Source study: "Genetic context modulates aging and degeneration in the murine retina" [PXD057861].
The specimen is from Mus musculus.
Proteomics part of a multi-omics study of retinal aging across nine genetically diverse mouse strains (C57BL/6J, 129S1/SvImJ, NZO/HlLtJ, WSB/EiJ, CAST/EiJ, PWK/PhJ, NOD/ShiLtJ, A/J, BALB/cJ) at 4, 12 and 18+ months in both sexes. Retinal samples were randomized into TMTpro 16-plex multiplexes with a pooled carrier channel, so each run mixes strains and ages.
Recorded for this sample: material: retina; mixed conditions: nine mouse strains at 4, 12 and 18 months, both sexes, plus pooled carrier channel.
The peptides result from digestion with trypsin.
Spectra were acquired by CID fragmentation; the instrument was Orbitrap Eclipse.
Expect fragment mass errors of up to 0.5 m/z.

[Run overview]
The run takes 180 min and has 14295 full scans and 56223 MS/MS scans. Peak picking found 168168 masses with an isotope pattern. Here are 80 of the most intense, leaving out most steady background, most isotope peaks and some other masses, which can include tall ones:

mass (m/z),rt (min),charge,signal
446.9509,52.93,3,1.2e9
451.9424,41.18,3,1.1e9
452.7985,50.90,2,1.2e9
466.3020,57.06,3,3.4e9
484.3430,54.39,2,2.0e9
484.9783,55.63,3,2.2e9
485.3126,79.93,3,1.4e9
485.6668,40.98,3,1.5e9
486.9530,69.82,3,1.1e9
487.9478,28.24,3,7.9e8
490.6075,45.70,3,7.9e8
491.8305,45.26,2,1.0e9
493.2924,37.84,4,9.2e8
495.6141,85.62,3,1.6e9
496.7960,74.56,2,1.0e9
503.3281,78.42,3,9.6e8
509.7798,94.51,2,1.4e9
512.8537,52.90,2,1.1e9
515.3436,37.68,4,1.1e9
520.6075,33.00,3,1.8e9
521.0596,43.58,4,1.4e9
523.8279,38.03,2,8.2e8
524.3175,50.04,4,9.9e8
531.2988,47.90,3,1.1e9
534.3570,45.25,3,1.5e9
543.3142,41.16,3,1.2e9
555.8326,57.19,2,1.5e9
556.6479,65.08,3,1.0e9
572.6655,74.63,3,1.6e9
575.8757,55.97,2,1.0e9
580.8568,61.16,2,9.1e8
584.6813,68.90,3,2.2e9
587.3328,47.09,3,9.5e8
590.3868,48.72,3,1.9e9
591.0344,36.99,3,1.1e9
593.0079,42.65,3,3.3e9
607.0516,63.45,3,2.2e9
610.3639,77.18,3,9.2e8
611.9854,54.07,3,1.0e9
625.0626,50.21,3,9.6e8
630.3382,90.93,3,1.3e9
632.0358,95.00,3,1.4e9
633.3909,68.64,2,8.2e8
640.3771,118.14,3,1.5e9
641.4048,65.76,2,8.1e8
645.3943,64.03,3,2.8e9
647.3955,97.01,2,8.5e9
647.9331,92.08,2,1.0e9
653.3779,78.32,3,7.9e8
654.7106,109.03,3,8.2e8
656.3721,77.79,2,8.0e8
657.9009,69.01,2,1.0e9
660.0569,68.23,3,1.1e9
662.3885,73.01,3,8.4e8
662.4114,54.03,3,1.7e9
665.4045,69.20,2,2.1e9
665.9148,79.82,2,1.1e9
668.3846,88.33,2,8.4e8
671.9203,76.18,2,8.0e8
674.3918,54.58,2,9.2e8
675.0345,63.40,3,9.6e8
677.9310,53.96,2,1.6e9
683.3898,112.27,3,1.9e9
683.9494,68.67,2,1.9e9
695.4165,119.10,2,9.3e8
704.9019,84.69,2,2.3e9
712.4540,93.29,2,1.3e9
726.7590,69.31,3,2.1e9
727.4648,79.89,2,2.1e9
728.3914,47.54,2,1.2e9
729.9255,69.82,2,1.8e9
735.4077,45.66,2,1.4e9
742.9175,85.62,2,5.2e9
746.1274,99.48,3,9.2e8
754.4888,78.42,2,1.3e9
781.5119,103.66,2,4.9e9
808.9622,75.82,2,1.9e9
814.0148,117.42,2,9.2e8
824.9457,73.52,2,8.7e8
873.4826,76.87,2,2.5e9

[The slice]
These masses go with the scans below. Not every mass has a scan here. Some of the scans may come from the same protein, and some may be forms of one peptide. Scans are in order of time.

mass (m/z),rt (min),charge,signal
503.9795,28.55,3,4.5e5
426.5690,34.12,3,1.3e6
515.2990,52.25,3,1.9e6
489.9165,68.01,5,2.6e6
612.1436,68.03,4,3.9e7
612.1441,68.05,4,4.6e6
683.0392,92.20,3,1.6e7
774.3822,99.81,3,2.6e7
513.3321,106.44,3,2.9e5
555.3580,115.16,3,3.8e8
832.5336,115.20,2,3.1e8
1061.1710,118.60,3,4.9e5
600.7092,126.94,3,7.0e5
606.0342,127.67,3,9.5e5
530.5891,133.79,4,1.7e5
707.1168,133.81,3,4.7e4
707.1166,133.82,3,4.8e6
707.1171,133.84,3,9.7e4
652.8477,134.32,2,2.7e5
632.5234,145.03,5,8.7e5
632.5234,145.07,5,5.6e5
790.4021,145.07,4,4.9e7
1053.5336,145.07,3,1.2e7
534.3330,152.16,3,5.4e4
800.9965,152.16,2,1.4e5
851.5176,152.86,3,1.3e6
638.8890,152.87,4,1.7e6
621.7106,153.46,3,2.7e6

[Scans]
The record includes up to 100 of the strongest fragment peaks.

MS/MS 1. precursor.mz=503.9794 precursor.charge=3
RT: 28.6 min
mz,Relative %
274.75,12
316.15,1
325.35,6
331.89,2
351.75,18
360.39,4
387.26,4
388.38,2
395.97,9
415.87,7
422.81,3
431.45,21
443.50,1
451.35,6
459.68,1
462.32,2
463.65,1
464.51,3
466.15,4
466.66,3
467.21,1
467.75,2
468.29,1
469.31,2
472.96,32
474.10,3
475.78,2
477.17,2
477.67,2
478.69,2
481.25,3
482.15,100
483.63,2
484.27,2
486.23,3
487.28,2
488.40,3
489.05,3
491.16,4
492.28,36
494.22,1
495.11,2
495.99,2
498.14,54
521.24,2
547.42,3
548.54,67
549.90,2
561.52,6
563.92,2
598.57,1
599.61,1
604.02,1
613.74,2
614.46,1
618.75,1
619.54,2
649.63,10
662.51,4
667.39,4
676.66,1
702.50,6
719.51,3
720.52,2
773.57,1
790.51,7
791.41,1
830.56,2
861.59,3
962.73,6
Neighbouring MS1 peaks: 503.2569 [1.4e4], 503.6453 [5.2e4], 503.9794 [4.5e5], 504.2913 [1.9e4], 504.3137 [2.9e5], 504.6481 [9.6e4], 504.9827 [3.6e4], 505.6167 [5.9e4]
Peak annotations:
y(1)	451.35
y(3)	649.63
b(4)	719.51
b(5)	790.51
b(5)^2	395.97
b(6)	861.59
b(6)^2	431.45
a(2)	492.28
precursor-18^3	498.14
b(5) 13C	791.41
Peptide candidates: {"(tmtpro)-SQQAAAVVK(tmtpro)": "70%"}
Source protein: Adenylosuccinate lyase (Adsl, P54822), if the peptide is right

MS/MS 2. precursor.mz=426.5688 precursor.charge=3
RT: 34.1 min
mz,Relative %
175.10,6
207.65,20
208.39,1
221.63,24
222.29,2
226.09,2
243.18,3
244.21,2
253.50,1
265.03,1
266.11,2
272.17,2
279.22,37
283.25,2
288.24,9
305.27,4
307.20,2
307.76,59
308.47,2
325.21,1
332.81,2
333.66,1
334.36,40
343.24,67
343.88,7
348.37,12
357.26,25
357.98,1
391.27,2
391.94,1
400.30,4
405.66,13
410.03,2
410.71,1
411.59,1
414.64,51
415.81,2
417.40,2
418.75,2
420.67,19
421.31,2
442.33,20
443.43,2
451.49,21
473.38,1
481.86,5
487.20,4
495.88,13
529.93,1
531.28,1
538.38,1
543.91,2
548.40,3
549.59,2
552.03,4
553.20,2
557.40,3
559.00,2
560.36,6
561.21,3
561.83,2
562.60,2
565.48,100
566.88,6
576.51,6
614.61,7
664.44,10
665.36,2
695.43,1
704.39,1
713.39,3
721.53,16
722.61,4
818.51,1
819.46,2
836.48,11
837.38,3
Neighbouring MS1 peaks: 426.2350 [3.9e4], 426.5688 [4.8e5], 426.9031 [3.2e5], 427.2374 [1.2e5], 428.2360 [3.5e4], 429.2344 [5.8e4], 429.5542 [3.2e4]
Peak annotations:
y(1)	175.10
y(2)	288.24
y(3)	451.49
y(4)	565.48
y(5)	664.44
y(6)	721.53
y(7)	836.48
b(1)	442.33
b(1)^2	221.63
b(2)	557.40
b(2)^2	279.22
b(3)^2	307.76
b(4)	713.39
b(4)^2	357.26
b(5)^2	414.64
b(6)^2	495.88
b(4)-18^2	348.37
b(5)-18^2 or b(5)-17^2	405.66
precursor-18^3	420.67
b(1) 13C	443.43
y(5) 13C	665.36
y(6) 13C	722.61
y(7) 13C	837.38
Peptide candidates: {"(tmtpro)-HDGVNYIR": "99%"}
Source protein: Junctional adhesion molecule C (Jam3, Q9D8B7)

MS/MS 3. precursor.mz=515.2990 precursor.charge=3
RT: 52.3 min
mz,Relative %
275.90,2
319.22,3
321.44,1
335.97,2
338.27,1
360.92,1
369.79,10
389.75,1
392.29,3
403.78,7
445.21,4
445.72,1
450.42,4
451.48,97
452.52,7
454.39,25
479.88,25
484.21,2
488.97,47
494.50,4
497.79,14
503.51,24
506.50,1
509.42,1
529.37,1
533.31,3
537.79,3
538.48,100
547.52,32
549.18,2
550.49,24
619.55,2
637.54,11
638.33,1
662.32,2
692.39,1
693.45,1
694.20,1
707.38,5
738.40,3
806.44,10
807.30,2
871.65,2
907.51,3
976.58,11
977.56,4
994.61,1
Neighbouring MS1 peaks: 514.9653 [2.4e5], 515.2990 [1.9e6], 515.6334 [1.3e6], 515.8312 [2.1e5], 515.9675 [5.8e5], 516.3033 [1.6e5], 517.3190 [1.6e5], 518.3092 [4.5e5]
Peak annotations:
y(1)	451.48
y(2)	550.49
y(2)^2	275.90
y(3)	637.54
y(3)^2	319.22
y(4)	738.40
y(4)^2	369.79
b(4)	707.38
b(5)	806.44
b(5)^2	403.78
b(6)	907.51
b(6)^2	454.39
b(7)	994.61
b(7)^2	497.79
b(8)^2	547.52
b(6)-18^2	445.21
b(7)-18	976.58
b(7)-18^2	488.97
b(8)-18^2	538.48
y(1) 13C	452.52
b(5) 13C	807.30
b(7)-18 13C	977.56
Peptide candidates: {"(tmtpro)-TEGDVTSVK(tmtpro)": "99%"}
Source protein: T-complex protein 1 subunit theta (Cct8, P42932)

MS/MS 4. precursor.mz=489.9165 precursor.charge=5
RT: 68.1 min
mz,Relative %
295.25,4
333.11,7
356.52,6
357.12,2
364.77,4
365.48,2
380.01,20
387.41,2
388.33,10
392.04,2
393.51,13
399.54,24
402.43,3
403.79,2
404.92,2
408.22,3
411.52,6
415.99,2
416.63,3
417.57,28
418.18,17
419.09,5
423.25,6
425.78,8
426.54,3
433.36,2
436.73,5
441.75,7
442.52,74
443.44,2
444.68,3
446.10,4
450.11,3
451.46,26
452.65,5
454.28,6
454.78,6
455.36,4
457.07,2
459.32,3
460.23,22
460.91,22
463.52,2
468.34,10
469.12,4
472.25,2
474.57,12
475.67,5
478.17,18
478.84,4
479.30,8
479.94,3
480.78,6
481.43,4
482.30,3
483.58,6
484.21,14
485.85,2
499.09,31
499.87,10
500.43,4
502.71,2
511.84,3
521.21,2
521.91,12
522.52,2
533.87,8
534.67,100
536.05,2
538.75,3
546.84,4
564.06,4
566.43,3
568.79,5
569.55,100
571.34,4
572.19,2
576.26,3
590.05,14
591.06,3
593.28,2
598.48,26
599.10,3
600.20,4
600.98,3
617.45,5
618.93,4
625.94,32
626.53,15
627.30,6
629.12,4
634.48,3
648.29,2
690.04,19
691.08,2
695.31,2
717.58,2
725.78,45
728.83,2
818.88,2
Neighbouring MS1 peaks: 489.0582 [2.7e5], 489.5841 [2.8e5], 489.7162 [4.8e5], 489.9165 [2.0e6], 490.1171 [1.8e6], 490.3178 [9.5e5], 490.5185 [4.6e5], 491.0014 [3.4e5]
Peak annotations:
y(1)	451.46
y(2)^2	442.52
y(3)^2	499.09
y(4)^2	534.67
y(5)^2	598.48
y(5)^3	399.54
b(1)	418.18
b(5)^2	569.55
b(6)^2	625.94
b(7)^2	690.04
b(8)^2	725.78
b(1) 13C	419.09
y(1) 13C	452.65
Peptide candidates: {"(tmtpro)-LK(tmtpro)GDDLQAIK(tmtpro)K(tmtpro)": "99%"}
Source protein: Heterogeneous nuclear ribonucleoproteins C1/C2 (Hnrnpc, Q9Z204)

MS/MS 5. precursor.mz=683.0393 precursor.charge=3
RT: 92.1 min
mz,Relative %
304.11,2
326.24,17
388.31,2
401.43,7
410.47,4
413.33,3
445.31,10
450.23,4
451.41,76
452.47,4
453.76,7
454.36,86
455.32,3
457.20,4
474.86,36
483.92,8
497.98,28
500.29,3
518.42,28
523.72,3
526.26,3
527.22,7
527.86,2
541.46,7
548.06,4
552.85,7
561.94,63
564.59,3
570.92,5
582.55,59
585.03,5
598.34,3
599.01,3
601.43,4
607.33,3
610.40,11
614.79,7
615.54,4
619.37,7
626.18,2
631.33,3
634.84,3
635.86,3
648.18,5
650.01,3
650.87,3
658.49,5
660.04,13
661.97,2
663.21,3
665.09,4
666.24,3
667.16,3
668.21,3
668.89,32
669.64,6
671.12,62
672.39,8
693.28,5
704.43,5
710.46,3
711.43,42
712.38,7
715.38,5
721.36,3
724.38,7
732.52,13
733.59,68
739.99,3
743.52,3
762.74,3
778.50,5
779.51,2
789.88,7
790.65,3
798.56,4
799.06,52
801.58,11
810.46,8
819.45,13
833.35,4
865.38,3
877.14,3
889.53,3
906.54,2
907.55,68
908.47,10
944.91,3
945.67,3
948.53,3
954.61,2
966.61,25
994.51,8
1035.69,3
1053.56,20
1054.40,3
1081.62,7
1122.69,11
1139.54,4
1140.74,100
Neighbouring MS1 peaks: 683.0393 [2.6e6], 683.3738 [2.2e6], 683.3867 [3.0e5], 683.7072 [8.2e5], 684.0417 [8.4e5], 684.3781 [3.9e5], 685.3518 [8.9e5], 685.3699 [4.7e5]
Peak annotations:
y(1)	451.41
y(2)	582.55
y(3)	711.43
y(4)	810.46
y(5)	907.55
y(5)^2	454.36
y(6)	994.51
y(6)^2	497.98
y(7)	1081.62
b(4)	732.52
b(5)	819.45
b(6)	966.61
b(7)	1053.56
b(8)	1140.74
b(10)^2	668.89
b(11)^2	733.59
b(12)^2	799.06
b(5)-18	801.58
b(6)-18^2	474.86
b(7)-18^2	518.42
b(8)-18	1122.69
b(8)-18^2	561.94
b(9)-18^2	610.40
b(10)-18^2	660.04
y(1) 13C	452.47
y(3) 13C	712.38
y(5) 13C	908.47
b(7) 13C	1054.40
Peptide candidates: {"(tmtpro)-QADLSFSSPVEMK(tmtpro)": "99%"}
Source protein: Heterogeneous nuclear ribonucleoproteins C1/C2 (Hnrnpc, Q9Z204)

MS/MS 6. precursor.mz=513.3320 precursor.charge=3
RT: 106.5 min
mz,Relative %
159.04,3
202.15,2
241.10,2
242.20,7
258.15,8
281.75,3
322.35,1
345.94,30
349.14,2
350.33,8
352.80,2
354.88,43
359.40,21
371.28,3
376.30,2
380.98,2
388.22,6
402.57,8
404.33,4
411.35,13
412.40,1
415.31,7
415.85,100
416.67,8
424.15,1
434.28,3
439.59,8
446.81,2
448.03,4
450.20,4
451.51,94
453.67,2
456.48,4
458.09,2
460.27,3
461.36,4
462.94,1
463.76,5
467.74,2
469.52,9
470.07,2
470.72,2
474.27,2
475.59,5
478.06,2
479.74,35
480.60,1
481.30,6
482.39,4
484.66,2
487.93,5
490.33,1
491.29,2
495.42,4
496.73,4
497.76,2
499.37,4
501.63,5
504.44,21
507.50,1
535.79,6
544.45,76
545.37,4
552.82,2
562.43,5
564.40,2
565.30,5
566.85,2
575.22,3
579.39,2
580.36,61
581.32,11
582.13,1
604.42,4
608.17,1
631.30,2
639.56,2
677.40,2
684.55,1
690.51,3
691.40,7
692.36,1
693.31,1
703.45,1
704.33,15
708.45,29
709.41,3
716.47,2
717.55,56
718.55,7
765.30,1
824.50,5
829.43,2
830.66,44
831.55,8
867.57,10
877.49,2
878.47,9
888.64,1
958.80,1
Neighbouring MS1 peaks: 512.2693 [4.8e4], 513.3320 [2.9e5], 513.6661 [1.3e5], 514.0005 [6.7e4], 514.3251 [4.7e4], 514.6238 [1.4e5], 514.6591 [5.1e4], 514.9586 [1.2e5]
Peak annotations:
y(1)	451.51
y(2)	580.36
y(3)	708.45
y(3)^2	354.88
y(4)^2	411.35
b(1)	404.33
b(3)	604.42
b(4)	717.55
b(4)^2	359.40
b(5)	830.66
b(5)^2	415.85
b(6)^2	479.74
b(7)^2	544.45
y(2)-18	562.43
y(3)-18	690.51
y(3)-17	691.40
b(2)-18	499.37
y(2) 13C	581.32
y(3)-17 13C	692.36
y(3) 13C	709.41
b(4) 13C	718.55
b(5) 13C	831.55
Peptide candidates: {"(tmtpro)-VLSLLQEK(tmtpro)": "99%"}
Source protein: Monofunctional C1-tetrahydrofolate synthase, mitochondrial (Mthfd1l, Q3V3R1)

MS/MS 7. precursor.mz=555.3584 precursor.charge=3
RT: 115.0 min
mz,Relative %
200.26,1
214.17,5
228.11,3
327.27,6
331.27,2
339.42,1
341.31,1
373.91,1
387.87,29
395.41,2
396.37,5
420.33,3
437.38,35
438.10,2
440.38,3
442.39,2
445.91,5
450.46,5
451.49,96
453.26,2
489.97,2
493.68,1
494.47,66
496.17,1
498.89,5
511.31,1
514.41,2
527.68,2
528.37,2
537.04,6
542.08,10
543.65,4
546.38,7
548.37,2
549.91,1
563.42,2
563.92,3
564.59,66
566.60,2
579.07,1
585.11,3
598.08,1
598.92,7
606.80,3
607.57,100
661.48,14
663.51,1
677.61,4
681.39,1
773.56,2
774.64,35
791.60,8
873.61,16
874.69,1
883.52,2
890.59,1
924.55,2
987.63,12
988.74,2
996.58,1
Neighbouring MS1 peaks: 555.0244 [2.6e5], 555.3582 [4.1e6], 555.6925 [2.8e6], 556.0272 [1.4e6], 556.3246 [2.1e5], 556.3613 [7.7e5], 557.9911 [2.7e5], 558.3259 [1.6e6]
Peak annotations:
y(1)	451.49
y(2)	564.59
y(3)	677.61
y(4)	791.60
y(4)^2	396.37
y(5)^2	445.91
b(1)	420.33
b(2)	548.37
b(3)	661.48
b(4)	774.64
b(4)^2	387.87
b(5)	873.61
b(5)^2	437.38
b(6)	987.63
b(6)^2	494.47
b(8)^2	607.57
b(7)-18^2	542.08
b(5) 13C	874.69
b(6) 13C	988.74
Peptide candidates: {"(tmtpro)-DQLIVNLLK(tmtpro)": "99%"}
Source protein: L-lactate dehydrogenase A chain (Ldha, P06151)

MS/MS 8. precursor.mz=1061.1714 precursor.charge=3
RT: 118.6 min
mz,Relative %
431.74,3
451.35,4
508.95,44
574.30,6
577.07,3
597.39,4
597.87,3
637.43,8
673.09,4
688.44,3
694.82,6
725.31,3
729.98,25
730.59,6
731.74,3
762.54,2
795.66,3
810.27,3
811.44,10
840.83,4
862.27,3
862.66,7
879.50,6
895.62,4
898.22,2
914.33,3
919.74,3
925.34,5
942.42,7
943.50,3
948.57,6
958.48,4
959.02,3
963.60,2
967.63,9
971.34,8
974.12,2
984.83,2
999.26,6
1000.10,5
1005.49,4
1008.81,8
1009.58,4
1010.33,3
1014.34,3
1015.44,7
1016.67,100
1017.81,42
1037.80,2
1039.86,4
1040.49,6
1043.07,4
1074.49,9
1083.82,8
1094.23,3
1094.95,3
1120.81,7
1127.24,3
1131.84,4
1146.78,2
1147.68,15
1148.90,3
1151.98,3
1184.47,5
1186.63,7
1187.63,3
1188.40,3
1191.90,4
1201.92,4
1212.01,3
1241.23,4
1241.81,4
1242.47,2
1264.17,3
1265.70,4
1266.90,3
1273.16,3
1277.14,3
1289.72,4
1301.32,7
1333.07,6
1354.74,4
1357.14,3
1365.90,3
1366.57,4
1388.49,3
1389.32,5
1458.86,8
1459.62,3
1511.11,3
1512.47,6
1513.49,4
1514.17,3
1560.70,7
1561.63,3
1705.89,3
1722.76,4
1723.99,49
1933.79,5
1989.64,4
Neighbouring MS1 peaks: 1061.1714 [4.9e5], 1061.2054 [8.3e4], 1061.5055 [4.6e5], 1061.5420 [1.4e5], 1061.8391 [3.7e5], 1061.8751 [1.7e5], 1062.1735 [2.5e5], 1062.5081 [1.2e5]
Peak annotations:
y(1)	451.35
y(2)	637.43
y(6)	1016.67
y(6)^2	508.95
y(7)	1147.68
y(10)	1458.86
y(10)^2	729.98
y(11)^2	811.44
b(5)	942.42
b(7)	1186.63
b(11)	1560.70
b(14)	1933.79
b(14)^2	967.63
b(16)^2	1083.82
b(20)^2	1273.16
b(16)-18^2	1074.49
b(5) 13C	943.50
y(6) 13C	1017.81
b(7) 13C	1187.63
b(11) 13C	1561.63
Peptide candidates: {"(tmtpro)-MTEEFDEDSGDYPLTMPGPQWK(tmtpro)": "99%"}
Source protein: Cohesin subunit SA-1 (Stag1, Q9D3E6)

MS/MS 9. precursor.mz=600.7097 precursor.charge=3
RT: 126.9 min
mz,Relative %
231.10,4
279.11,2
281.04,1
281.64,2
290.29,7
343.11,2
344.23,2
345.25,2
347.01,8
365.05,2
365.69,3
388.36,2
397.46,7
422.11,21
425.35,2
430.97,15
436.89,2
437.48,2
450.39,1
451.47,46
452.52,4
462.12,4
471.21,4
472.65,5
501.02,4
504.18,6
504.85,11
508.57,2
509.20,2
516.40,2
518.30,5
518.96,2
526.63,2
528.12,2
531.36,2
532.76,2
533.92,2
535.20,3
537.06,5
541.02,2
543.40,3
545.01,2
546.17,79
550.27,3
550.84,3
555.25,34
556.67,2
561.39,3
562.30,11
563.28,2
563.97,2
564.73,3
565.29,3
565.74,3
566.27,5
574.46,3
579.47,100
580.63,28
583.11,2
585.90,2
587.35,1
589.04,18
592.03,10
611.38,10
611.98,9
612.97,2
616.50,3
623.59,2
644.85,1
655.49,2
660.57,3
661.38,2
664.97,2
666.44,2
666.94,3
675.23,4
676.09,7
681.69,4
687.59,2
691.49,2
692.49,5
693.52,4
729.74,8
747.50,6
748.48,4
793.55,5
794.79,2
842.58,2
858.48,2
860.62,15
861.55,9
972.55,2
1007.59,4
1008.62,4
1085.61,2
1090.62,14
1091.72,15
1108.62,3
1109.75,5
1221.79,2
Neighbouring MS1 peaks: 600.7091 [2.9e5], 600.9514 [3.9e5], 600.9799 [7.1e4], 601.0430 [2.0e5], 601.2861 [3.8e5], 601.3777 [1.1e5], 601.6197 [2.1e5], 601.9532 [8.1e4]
Peak annotations:
y(1)	451.47
y(2)	579.47
y(3)	692.49
y(3)^2	347.01
y(4)	793.55
b(2)	531.36
b(3)	660.57
b(4)	747.50
b(5)	860.62
b(5)^2	430.97
b(6)	1007.59
b(7)	1108.62
b(7)^2	555.25
b(8)	1221.79
b(8)^2	611.38
b(5)-18^2	422.11
b(7)-18	1090.62
b(7)-18^2	546.17
y(1) 13C	452.52
y(2) 13C	580.63
b(5) 13C	861.55
Peptide candidates: {"(tmtpro)-LIESLFTIQK(tmtpro)": "99%"}
Source protein: General transcription factor 3C polypeptide 1 (Gtf3c1, Q8K284)

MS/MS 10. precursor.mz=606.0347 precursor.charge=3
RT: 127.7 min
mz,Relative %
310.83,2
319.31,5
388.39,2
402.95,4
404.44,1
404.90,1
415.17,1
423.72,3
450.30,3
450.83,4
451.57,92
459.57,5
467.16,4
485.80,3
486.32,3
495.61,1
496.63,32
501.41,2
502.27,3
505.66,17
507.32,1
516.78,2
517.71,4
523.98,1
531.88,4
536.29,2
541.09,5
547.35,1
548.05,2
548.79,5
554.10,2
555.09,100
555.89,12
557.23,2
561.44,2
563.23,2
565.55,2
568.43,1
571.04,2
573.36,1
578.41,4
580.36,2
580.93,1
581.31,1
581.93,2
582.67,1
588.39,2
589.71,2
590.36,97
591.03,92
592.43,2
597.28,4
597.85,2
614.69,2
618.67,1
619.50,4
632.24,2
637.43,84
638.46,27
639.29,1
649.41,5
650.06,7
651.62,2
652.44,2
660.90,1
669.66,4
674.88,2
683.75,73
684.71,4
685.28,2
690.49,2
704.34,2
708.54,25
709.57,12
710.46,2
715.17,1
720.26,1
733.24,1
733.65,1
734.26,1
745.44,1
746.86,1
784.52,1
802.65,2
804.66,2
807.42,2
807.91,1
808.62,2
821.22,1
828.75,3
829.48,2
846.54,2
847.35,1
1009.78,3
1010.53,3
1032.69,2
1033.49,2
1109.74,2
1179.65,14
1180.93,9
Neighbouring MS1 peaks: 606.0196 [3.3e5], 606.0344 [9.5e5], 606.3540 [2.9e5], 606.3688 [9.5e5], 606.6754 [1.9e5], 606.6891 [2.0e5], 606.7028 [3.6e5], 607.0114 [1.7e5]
Peak annotations:
y(1)	451.57
y(2)	637.43
y(2)^2	319.31
y(3)	708.54
y(5)^2	485.80
y(6)^2	536.29
y(8)^2	649.41
b(5)	846.54
b(6)	1009.78
b(6)^2	505.66
b(7)^2	555.09
b(8)	1179.65
b(8)^2	590.36
b(9)^2	683.75
y(2)-18	619.50
b(6)-18^2	496.63
y(2) 13C	638.46
y(3) 13C	709.57
b(5) 13C	847.35
Peptide candidates: {"(tmtpro)-VDILTYVAWK(tmtpro)": "99%"}
Source protein: L-lactate dehydrogenase A chain (Ldha, P06151)

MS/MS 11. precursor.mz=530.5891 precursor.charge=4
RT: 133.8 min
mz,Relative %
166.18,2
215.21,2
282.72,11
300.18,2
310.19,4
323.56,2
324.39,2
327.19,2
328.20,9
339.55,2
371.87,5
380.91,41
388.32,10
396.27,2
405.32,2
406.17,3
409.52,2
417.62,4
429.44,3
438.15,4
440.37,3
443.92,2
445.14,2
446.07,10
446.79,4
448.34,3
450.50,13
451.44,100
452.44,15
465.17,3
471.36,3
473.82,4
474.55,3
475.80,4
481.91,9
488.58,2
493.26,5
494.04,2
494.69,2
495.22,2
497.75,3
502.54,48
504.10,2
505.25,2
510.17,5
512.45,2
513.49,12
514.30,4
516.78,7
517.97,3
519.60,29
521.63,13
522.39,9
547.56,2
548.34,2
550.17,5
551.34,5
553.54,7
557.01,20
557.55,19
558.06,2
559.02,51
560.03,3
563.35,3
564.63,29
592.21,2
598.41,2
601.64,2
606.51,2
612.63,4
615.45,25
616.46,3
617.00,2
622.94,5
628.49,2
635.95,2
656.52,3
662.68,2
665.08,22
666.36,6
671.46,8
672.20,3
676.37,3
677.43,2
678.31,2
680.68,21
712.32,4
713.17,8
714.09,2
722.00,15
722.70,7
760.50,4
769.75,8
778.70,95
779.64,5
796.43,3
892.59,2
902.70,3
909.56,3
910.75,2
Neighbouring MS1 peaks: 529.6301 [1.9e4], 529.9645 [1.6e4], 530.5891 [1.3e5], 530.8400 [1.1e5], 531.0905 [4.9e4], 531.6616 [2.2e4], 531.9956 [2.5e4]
Against scan 7, the neutral mass is about 455.27 Da heavier. The peaks in common include scan 7's y(1), y(2) and y(5)^2. Shifted by that mass, divided by the ion's charge: that scan's b(4)^2 to 615.45 (b(8)^2 here), b(5)^2 to 665.08 (b(9)^2 here), b(6)^2 to 722.00 (b(10)^2 here).
Peak annotations:
y(1)	451.44
y(2)	564.63
y(2)^2	282.72
y(5)^2	446.07
y(9)^2	680.68
b(2)	215.21
b(3)	328.20
b(4)	760.50
b(4)^2	380.91
b(8)^2	615.45
b(9)^2	665.08
b(10)^2	722.00
b(11)^2	778.70
y(6)^2 or b(6)^2	502.54
y(7)^2 or b(7)^2	559.02
y(1) 13C	452.44
Peptide candidates: {"(ac)-ATLK(tmtpro)DQLIVNLLK(tmtpro)": "99%"}
Source protein: L-lactate dehydrogenase A chain (Ldha, P06151)

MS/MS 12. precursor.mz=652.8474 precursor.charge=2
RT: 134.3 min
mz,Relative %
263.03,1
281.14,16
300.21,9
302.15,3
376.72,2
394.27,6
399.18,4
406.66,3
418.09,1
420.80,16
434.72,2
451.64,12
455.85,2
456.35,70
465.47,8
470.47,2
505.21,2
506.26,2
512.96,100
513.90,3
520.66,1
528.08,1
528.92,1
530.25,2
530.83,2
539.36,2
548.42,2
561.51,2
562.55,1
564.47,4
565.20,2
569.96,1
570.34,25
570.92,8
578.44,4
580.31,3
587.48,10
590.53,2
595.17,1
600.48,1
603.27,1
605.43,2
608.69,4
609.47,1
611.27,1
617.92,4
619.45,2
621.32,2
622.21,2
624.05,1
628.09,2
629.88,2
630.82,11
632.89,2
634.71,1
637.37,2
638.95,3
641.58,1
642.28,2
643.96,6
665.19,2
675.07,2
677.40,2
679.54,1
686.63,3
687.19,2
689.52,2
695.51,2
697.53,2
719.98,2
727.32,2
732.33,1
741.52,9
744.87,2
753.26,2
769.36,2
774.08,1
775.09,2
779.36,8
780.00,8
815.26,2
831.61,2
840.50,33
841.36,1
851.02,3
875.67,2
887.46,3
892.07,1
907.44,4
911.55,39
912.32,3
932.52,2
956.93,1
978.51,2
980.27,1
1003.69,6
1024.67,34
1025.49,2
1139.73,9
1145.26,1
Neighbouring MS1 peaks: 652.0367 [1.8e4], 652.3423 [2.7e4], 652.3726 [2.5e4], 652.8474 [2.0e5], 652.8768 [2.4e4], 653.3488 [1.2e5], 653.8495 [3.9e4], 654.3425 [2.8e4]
Peak annotations:
y(2)	281.14
y(3)	394.27
y(5)	564.47
y(7)	887.46
b(2)	578.44
b(3)	741.52
b(4)	840.50
b(5)	911.55
b(6)	1024.67
b(7)	1139.73
precursor-18^2	643.96
b(4) 13C	841.36
b(6) 13C	1025.49
Peptide candidates: {"(tmtpro)-LC(cam)YVALDF": "99%"}
Source protein: Actin, cytoplasmic 2 (Actg1, P63260) (or a close relative)

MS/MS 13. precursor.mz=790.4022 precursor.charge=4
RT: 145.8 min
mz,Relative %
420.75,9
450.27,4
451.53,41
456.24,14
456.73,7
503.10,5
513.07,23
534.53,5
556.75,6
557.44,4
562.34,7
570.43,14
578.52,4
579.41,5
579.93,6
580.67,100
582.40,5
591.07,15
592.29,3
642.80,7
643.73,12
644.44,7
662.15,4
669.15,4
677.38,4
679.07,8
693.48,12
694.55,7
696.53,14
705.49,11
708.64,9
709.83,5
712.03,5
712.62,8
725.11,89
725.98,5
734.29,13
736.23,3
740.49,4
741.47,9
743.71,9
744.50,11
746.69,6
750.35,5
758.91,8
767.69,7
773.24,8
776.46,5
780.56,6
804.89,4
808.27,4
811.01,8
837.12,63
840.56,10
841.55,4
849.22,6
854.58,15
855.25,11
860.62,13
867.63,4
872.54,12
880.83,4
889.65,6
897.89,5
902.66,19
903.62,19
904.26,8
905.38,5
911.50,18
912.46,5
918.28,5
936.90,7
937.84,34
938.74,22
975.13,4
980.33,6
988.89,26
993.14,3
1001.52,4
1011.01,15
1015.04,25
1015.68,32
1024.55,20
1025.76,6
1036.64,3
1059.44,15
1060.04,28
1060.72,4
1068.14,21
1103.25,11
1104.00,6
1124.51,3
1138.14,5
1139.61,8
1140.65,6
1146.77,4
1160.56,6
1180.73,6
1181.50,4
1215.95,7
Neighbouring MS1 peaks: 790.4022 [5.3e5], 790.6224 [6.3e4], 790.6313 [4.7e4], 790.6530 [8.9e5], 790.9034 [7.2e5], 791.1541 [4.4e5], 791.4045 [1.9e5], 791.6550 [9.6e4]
Relative to scan 12, the neutral mass is about 1853.90 Da heavier. The peaks in common include scan 12's b(2), b(3), b(4), b(5) and b(7).
Peak annotations:
y(1)	451.53
y(2)	580.67
y(3)	693.48
y(4)	780.56
y(5)	867.63
y(14)^2	872.54
y(17)^2	1068.14
b(2)	578.52
b(3)	741.47
b(4)	840.56
b(5)	911.50
b(7)	1139.61
b(11)^2	837.12
b(12)^2	902.66
b(14)^2	988.89
b(17)^2	1103.25
b(15)-18^2	1015.04
y(3) 13C	694.55
b(4) 13C	841.55
b(5) 13C	912.46
b(7) 13C	1140.65
Peptide candidates: {"(tmtpro)-LC(cam)YVALDFEQEMATAASSSSLEK(tmtpro)": "99%"}
Source protein: Actin, cytoplasmic 2 (Actg1, P63260) (or a close relative)

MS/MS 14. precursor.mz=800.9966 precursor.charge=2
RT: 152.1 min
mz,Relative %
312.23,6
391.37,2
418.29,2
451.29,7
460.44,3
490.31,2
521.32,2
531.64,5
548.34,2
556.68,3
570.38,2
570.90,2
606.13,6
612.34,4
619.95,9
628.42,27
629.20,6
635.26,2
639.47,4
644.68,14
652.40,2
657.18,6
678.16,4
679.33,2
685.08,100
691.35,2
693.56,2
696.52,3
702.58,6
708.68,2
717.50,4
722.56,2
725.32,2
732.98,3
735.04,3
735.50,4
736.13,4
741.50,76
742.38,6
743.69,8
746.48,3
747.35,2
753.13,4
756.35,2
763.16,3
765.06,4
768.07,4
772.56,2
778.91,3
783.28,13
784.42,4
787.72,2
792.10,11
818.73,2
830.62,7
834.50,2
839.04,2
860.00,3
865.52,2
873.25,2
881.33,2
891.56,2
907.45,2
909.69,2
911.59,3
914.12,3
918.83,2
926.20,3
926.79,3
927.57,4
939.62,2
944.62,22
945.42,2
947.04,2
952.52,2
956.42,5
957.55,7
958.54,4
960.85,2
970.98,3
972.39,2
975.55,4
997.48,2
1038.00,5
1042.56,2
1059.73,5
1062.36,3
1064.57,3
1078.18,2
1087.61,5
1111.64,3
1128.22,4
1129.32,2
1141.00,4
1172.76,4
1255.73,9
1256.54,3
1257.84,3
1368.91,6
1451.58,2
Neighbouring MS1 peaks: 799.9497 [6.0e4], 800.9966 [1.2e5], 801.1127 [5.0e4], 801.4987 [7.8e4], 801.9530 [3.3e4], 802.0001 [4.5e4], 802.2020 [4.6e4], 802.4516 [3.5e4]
Peak annotations:
y(9)	957.55
b(1)	418.29
b(3)	644.68
b(4)	743.69
b(5)	830.62
b(6)	944.62
b(9)	1255.73
b(10)	1368.91
y(6)-18	639.47
y(9)-18	939.62
b(6)-17	927.57
precursor-18^2	792.10
y(9) 13C	958.54
b(9) 13C	1256.54
Peptide candidates: {"(tmtpro)-LLIVSNPVDILT": "99%"}
Source protein: L-lactate dehydrogenase A chain (Ldha, P06151)

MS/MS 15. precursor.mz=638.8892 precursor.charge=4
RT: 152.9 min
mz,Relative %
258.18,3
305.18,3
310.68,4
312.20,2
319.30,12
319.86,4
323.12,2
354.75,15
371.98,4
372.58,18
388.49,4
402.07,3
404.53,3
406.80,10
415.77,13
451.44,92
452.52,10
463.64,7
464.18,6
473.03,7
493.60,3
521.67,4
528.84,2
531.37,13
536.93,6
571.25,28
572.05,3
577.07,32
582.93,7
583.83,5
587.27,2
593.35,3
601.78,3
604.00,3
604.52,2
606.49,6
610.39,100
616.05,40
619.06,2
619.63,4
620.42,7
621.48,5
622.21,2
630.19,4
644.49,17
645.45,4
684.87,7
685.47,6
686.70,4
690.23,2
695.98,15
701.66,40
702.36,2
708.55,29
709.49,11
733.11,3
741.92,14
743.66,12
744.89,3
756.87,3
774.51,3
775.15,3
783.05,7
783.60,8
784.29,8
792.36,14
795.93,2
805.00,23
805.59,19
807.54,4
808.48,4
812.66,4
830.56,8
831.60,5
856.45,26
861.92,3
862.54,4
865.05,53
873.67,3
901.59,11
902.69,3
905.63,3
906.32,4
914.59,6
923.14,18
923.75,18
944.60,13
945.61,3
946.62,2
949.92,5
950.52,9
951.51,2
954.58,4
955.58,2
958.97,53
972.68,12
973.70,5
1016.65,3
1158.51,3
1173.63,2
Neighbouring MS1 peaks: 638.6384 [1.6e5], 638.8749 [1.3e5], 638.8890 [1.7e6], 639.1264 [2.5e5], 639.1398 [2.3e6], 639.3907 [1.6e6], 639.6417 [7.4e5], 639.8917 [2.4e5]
Relative to scan 10, the neutral mass is about 736.45 Da heavier. Recurring here: scan 10's y(1), y(2)^2 and y(3). Moved by the same mass, divided by the ion's charge: that scan's b(7)^2 to 923.14 (b(14)^2 here), b(8)^2 to 958.97 (b(15)^2 here).
Peak annotations:
y(1)	451.44
y(2)^2	319.30
y(3)	708.55
y(3)^2	354.75
y(4)	807.54
y(11)^2	805.00
y(13)^2	905.63
b(2)	531.37
b(3)	644.49
b(4)	743.66
b(5)	830.56
b(5)^2	415.77
b(6)	944.60
b(8)^2	571.25
b(11)^2	741.92
b(12)^2	792.36
b(14)^2	923.14
b(15)^2	958.97
y(1) 13C	452.52
b(3) 13C	645.45
y(3) 13C	709.49
b(5) 13C	831.60
b(6) 13C	945.61
Peptide candidates: {"(tmtpro)-LLIVSNPVDILTYVAWK(tmtpro)": "99%"}
Source protein: L-lactate dehydrogenase A chain (Ldha, P06151)

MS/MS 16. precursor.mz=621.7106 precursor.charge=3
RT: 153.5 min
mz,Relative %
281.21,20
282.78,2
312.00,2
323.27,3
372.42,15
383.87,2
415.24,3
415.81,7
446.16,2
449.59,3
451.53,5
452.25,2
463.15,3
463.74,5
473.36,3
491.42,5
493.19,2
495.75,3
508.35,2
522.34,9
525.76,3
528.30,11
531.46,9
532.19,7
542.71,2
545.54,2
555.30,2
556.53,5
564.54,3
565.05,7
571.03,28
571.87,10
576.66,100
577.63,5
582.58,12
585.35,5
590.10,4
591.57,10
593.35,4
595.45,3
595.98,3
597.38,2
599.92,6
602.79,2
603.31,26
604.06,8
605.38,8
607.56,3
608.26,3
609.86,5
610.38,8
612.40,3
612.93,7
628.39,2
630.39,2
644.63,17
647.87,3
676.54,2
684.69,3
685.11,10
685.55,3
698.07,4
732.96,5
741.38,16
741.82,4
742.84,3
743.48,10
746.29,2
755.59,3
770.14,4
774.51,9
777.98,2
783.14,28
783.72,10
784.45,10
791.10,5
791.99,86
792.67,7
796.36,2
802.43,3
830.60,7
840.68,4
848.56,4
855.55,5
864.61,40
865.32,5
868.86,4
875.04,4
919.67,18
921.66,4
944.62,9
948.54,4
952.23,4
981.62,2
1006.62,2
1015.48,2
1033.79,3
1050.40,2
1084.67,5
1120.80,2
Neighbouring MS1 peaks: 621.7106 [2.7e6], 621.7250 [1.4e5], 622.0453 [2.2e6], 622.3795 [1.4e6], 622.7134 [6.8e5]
Against scan 14, this peptide measures about 262.13 Da heavier. Recurring here: that scan's b(3), b(4), b(5) and b(6).
Peak annotations:
y(2)	281.21
y(8)	919.67
y(10)	1120.80
b(2)	531.46
b(3)	644.63
b(4)	743.48
b(4)^2	372.42
b(5)	830.60
b(6)	944.62
b(8)^2	571.03
b(10)^2	685.11
b(11)^2	741.38
b(12)^2	791.99
b(12)-18^2	783.14
b(13)-18^2	864.61
Peptide candidates: {"(tmtpro)-LLIVSNPVDILTYV": "90%"}
Source protein: L-lactate dehydrogenase A chain (Ldha, P06151)

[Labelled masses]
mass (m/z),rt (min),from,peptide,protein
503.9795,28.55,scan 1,(tmtpro)-SQQAAAVVK(tmtpro) (uncertain),"Adsl, if the peptide is right"
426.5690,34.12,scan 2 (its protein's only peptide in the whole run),(tmtpro)-HDGVNYIR,Jam3 (rests on one peptide)
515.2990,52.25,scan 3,(tmtpro)-TEGDVTSVK(tmtpro),Cct8
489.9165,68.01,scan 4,(tmtpro)-LK(tmtpro)GDDLQAIK(tmtpro)K(tmtpro),Hnrnpc
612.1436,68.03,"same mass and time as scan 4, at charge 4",(tmtpro)-LK(tmtpro)GDDLQAIK(tmtpro)K(tmtpro),Hnrnpc
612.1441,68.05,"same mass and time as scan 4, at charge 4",(tmtpro)-LK(tmtpro)GDDLQAIK(tmtpro)K(tmtpro),Hnrnpc
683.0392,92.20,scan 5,(tmtpro)-QADLSFSSPVEMK(tmtpro),Hnrnpc
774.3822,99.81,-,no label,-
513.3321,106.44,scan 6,(tmtpro)-VLSLLQEK(tmtpro),Mthfd1l
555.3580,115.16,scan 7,(tmtpro)-DQLIVNLLK(tmtpro),Ldha
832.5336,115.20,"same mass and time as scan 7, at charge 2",(tmtpro)-DQLIVNLLK(tmtpro),Ldha
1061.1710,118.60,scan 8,(tmtpro)-MTEEFDEDSGDYPLTMPGPQWK(tmtpro),Stag1
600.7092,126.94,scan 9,(tmtpro)-LIESLFTIQK(tmtpro),Gtf3c1
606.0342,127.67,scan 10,(tmtpro)-VDILTYVAWK(tmtpro),Ldha
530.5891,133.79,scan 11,(ac)-ATLK(tmtpro)DQLIVNLLK(tmtpro),Ldha
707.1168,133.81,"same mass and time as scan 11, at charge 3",(ac)-ATLK(tmtpro)DQLIVNLLK(tmtpro),Ldha
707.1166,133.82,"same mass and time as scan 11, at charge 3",(ac)-ATLK(tmtpro)DQLIVNLLK(tmtpro),Ldha
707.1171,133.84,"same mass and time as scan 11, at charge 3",(ac)-ATLK(tmtpro)DQLIVNLLK(tmtpro),Ldha
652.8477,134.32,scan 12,(tmtpro)-LC(cam)YVALDF,Actg1 (or a close relative)
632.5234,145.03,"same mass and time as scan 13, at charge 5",(tmtpro)-LC(cam)YVALDFEQEMATAASSSSLEK(tmtpro),Actg1 (or a close relative)
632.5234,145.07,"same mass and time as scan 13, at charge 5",(tmtpro)-LC(cam)YVALDFEQEMATAASSSSLEK(tmtpro),Actg1 (or a close relative)
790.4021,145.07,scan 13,(tmtpro)-LC(cam)YVALDFEQEMATAASSSSLEK(tmtpro),Actg1 (or a close relative)
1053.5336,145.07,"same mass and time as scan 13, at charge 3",(tmtpro)-LC(cam)YVALDFEQEMATAASSSSLEK(tmtpro),Actg1 (or a close relative)
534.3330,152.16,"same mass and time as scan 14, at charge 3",(tmtpro)-LLIVSNPVDILT,Ldha
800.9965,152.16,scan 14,(tmtpro)-LLIVSNPVDILT,Ldha
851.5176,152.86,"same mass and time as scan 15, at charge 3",(tmtpro)-LLIVSNPVDILTYVAWK(tmtpro),Ldha
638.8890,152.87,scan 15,(tmtpro)-LLIVSNPVDILTYVAWK(tmtpro),Ldha
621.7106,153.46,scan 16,(tmtpro)-LLIVSNPVDILTYV,Ldha

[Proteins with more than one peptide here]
- Scans 4 and 5: 2 peptides of Heterogeneous nuclear ribonucleoproteins C1/C2 (Hnrnpc, Q9Z204). These scans cover residues 189-199 and 225-237 of its 313 residues.
- Scans 7, 10, 11, 14, 15 and 16: 6 peptides of L-lactate dehydrogenase A chain (Ldha, P06151). These scans cover residues 2-14 and 133-149 of its 332 residues.
- Scans 12 and 13: 2 peptides of Actin, cytoplasmic 2 (Actg1, P63260). These scans cover residues 216-238 of its 375 residues. Each could also come from a close relative.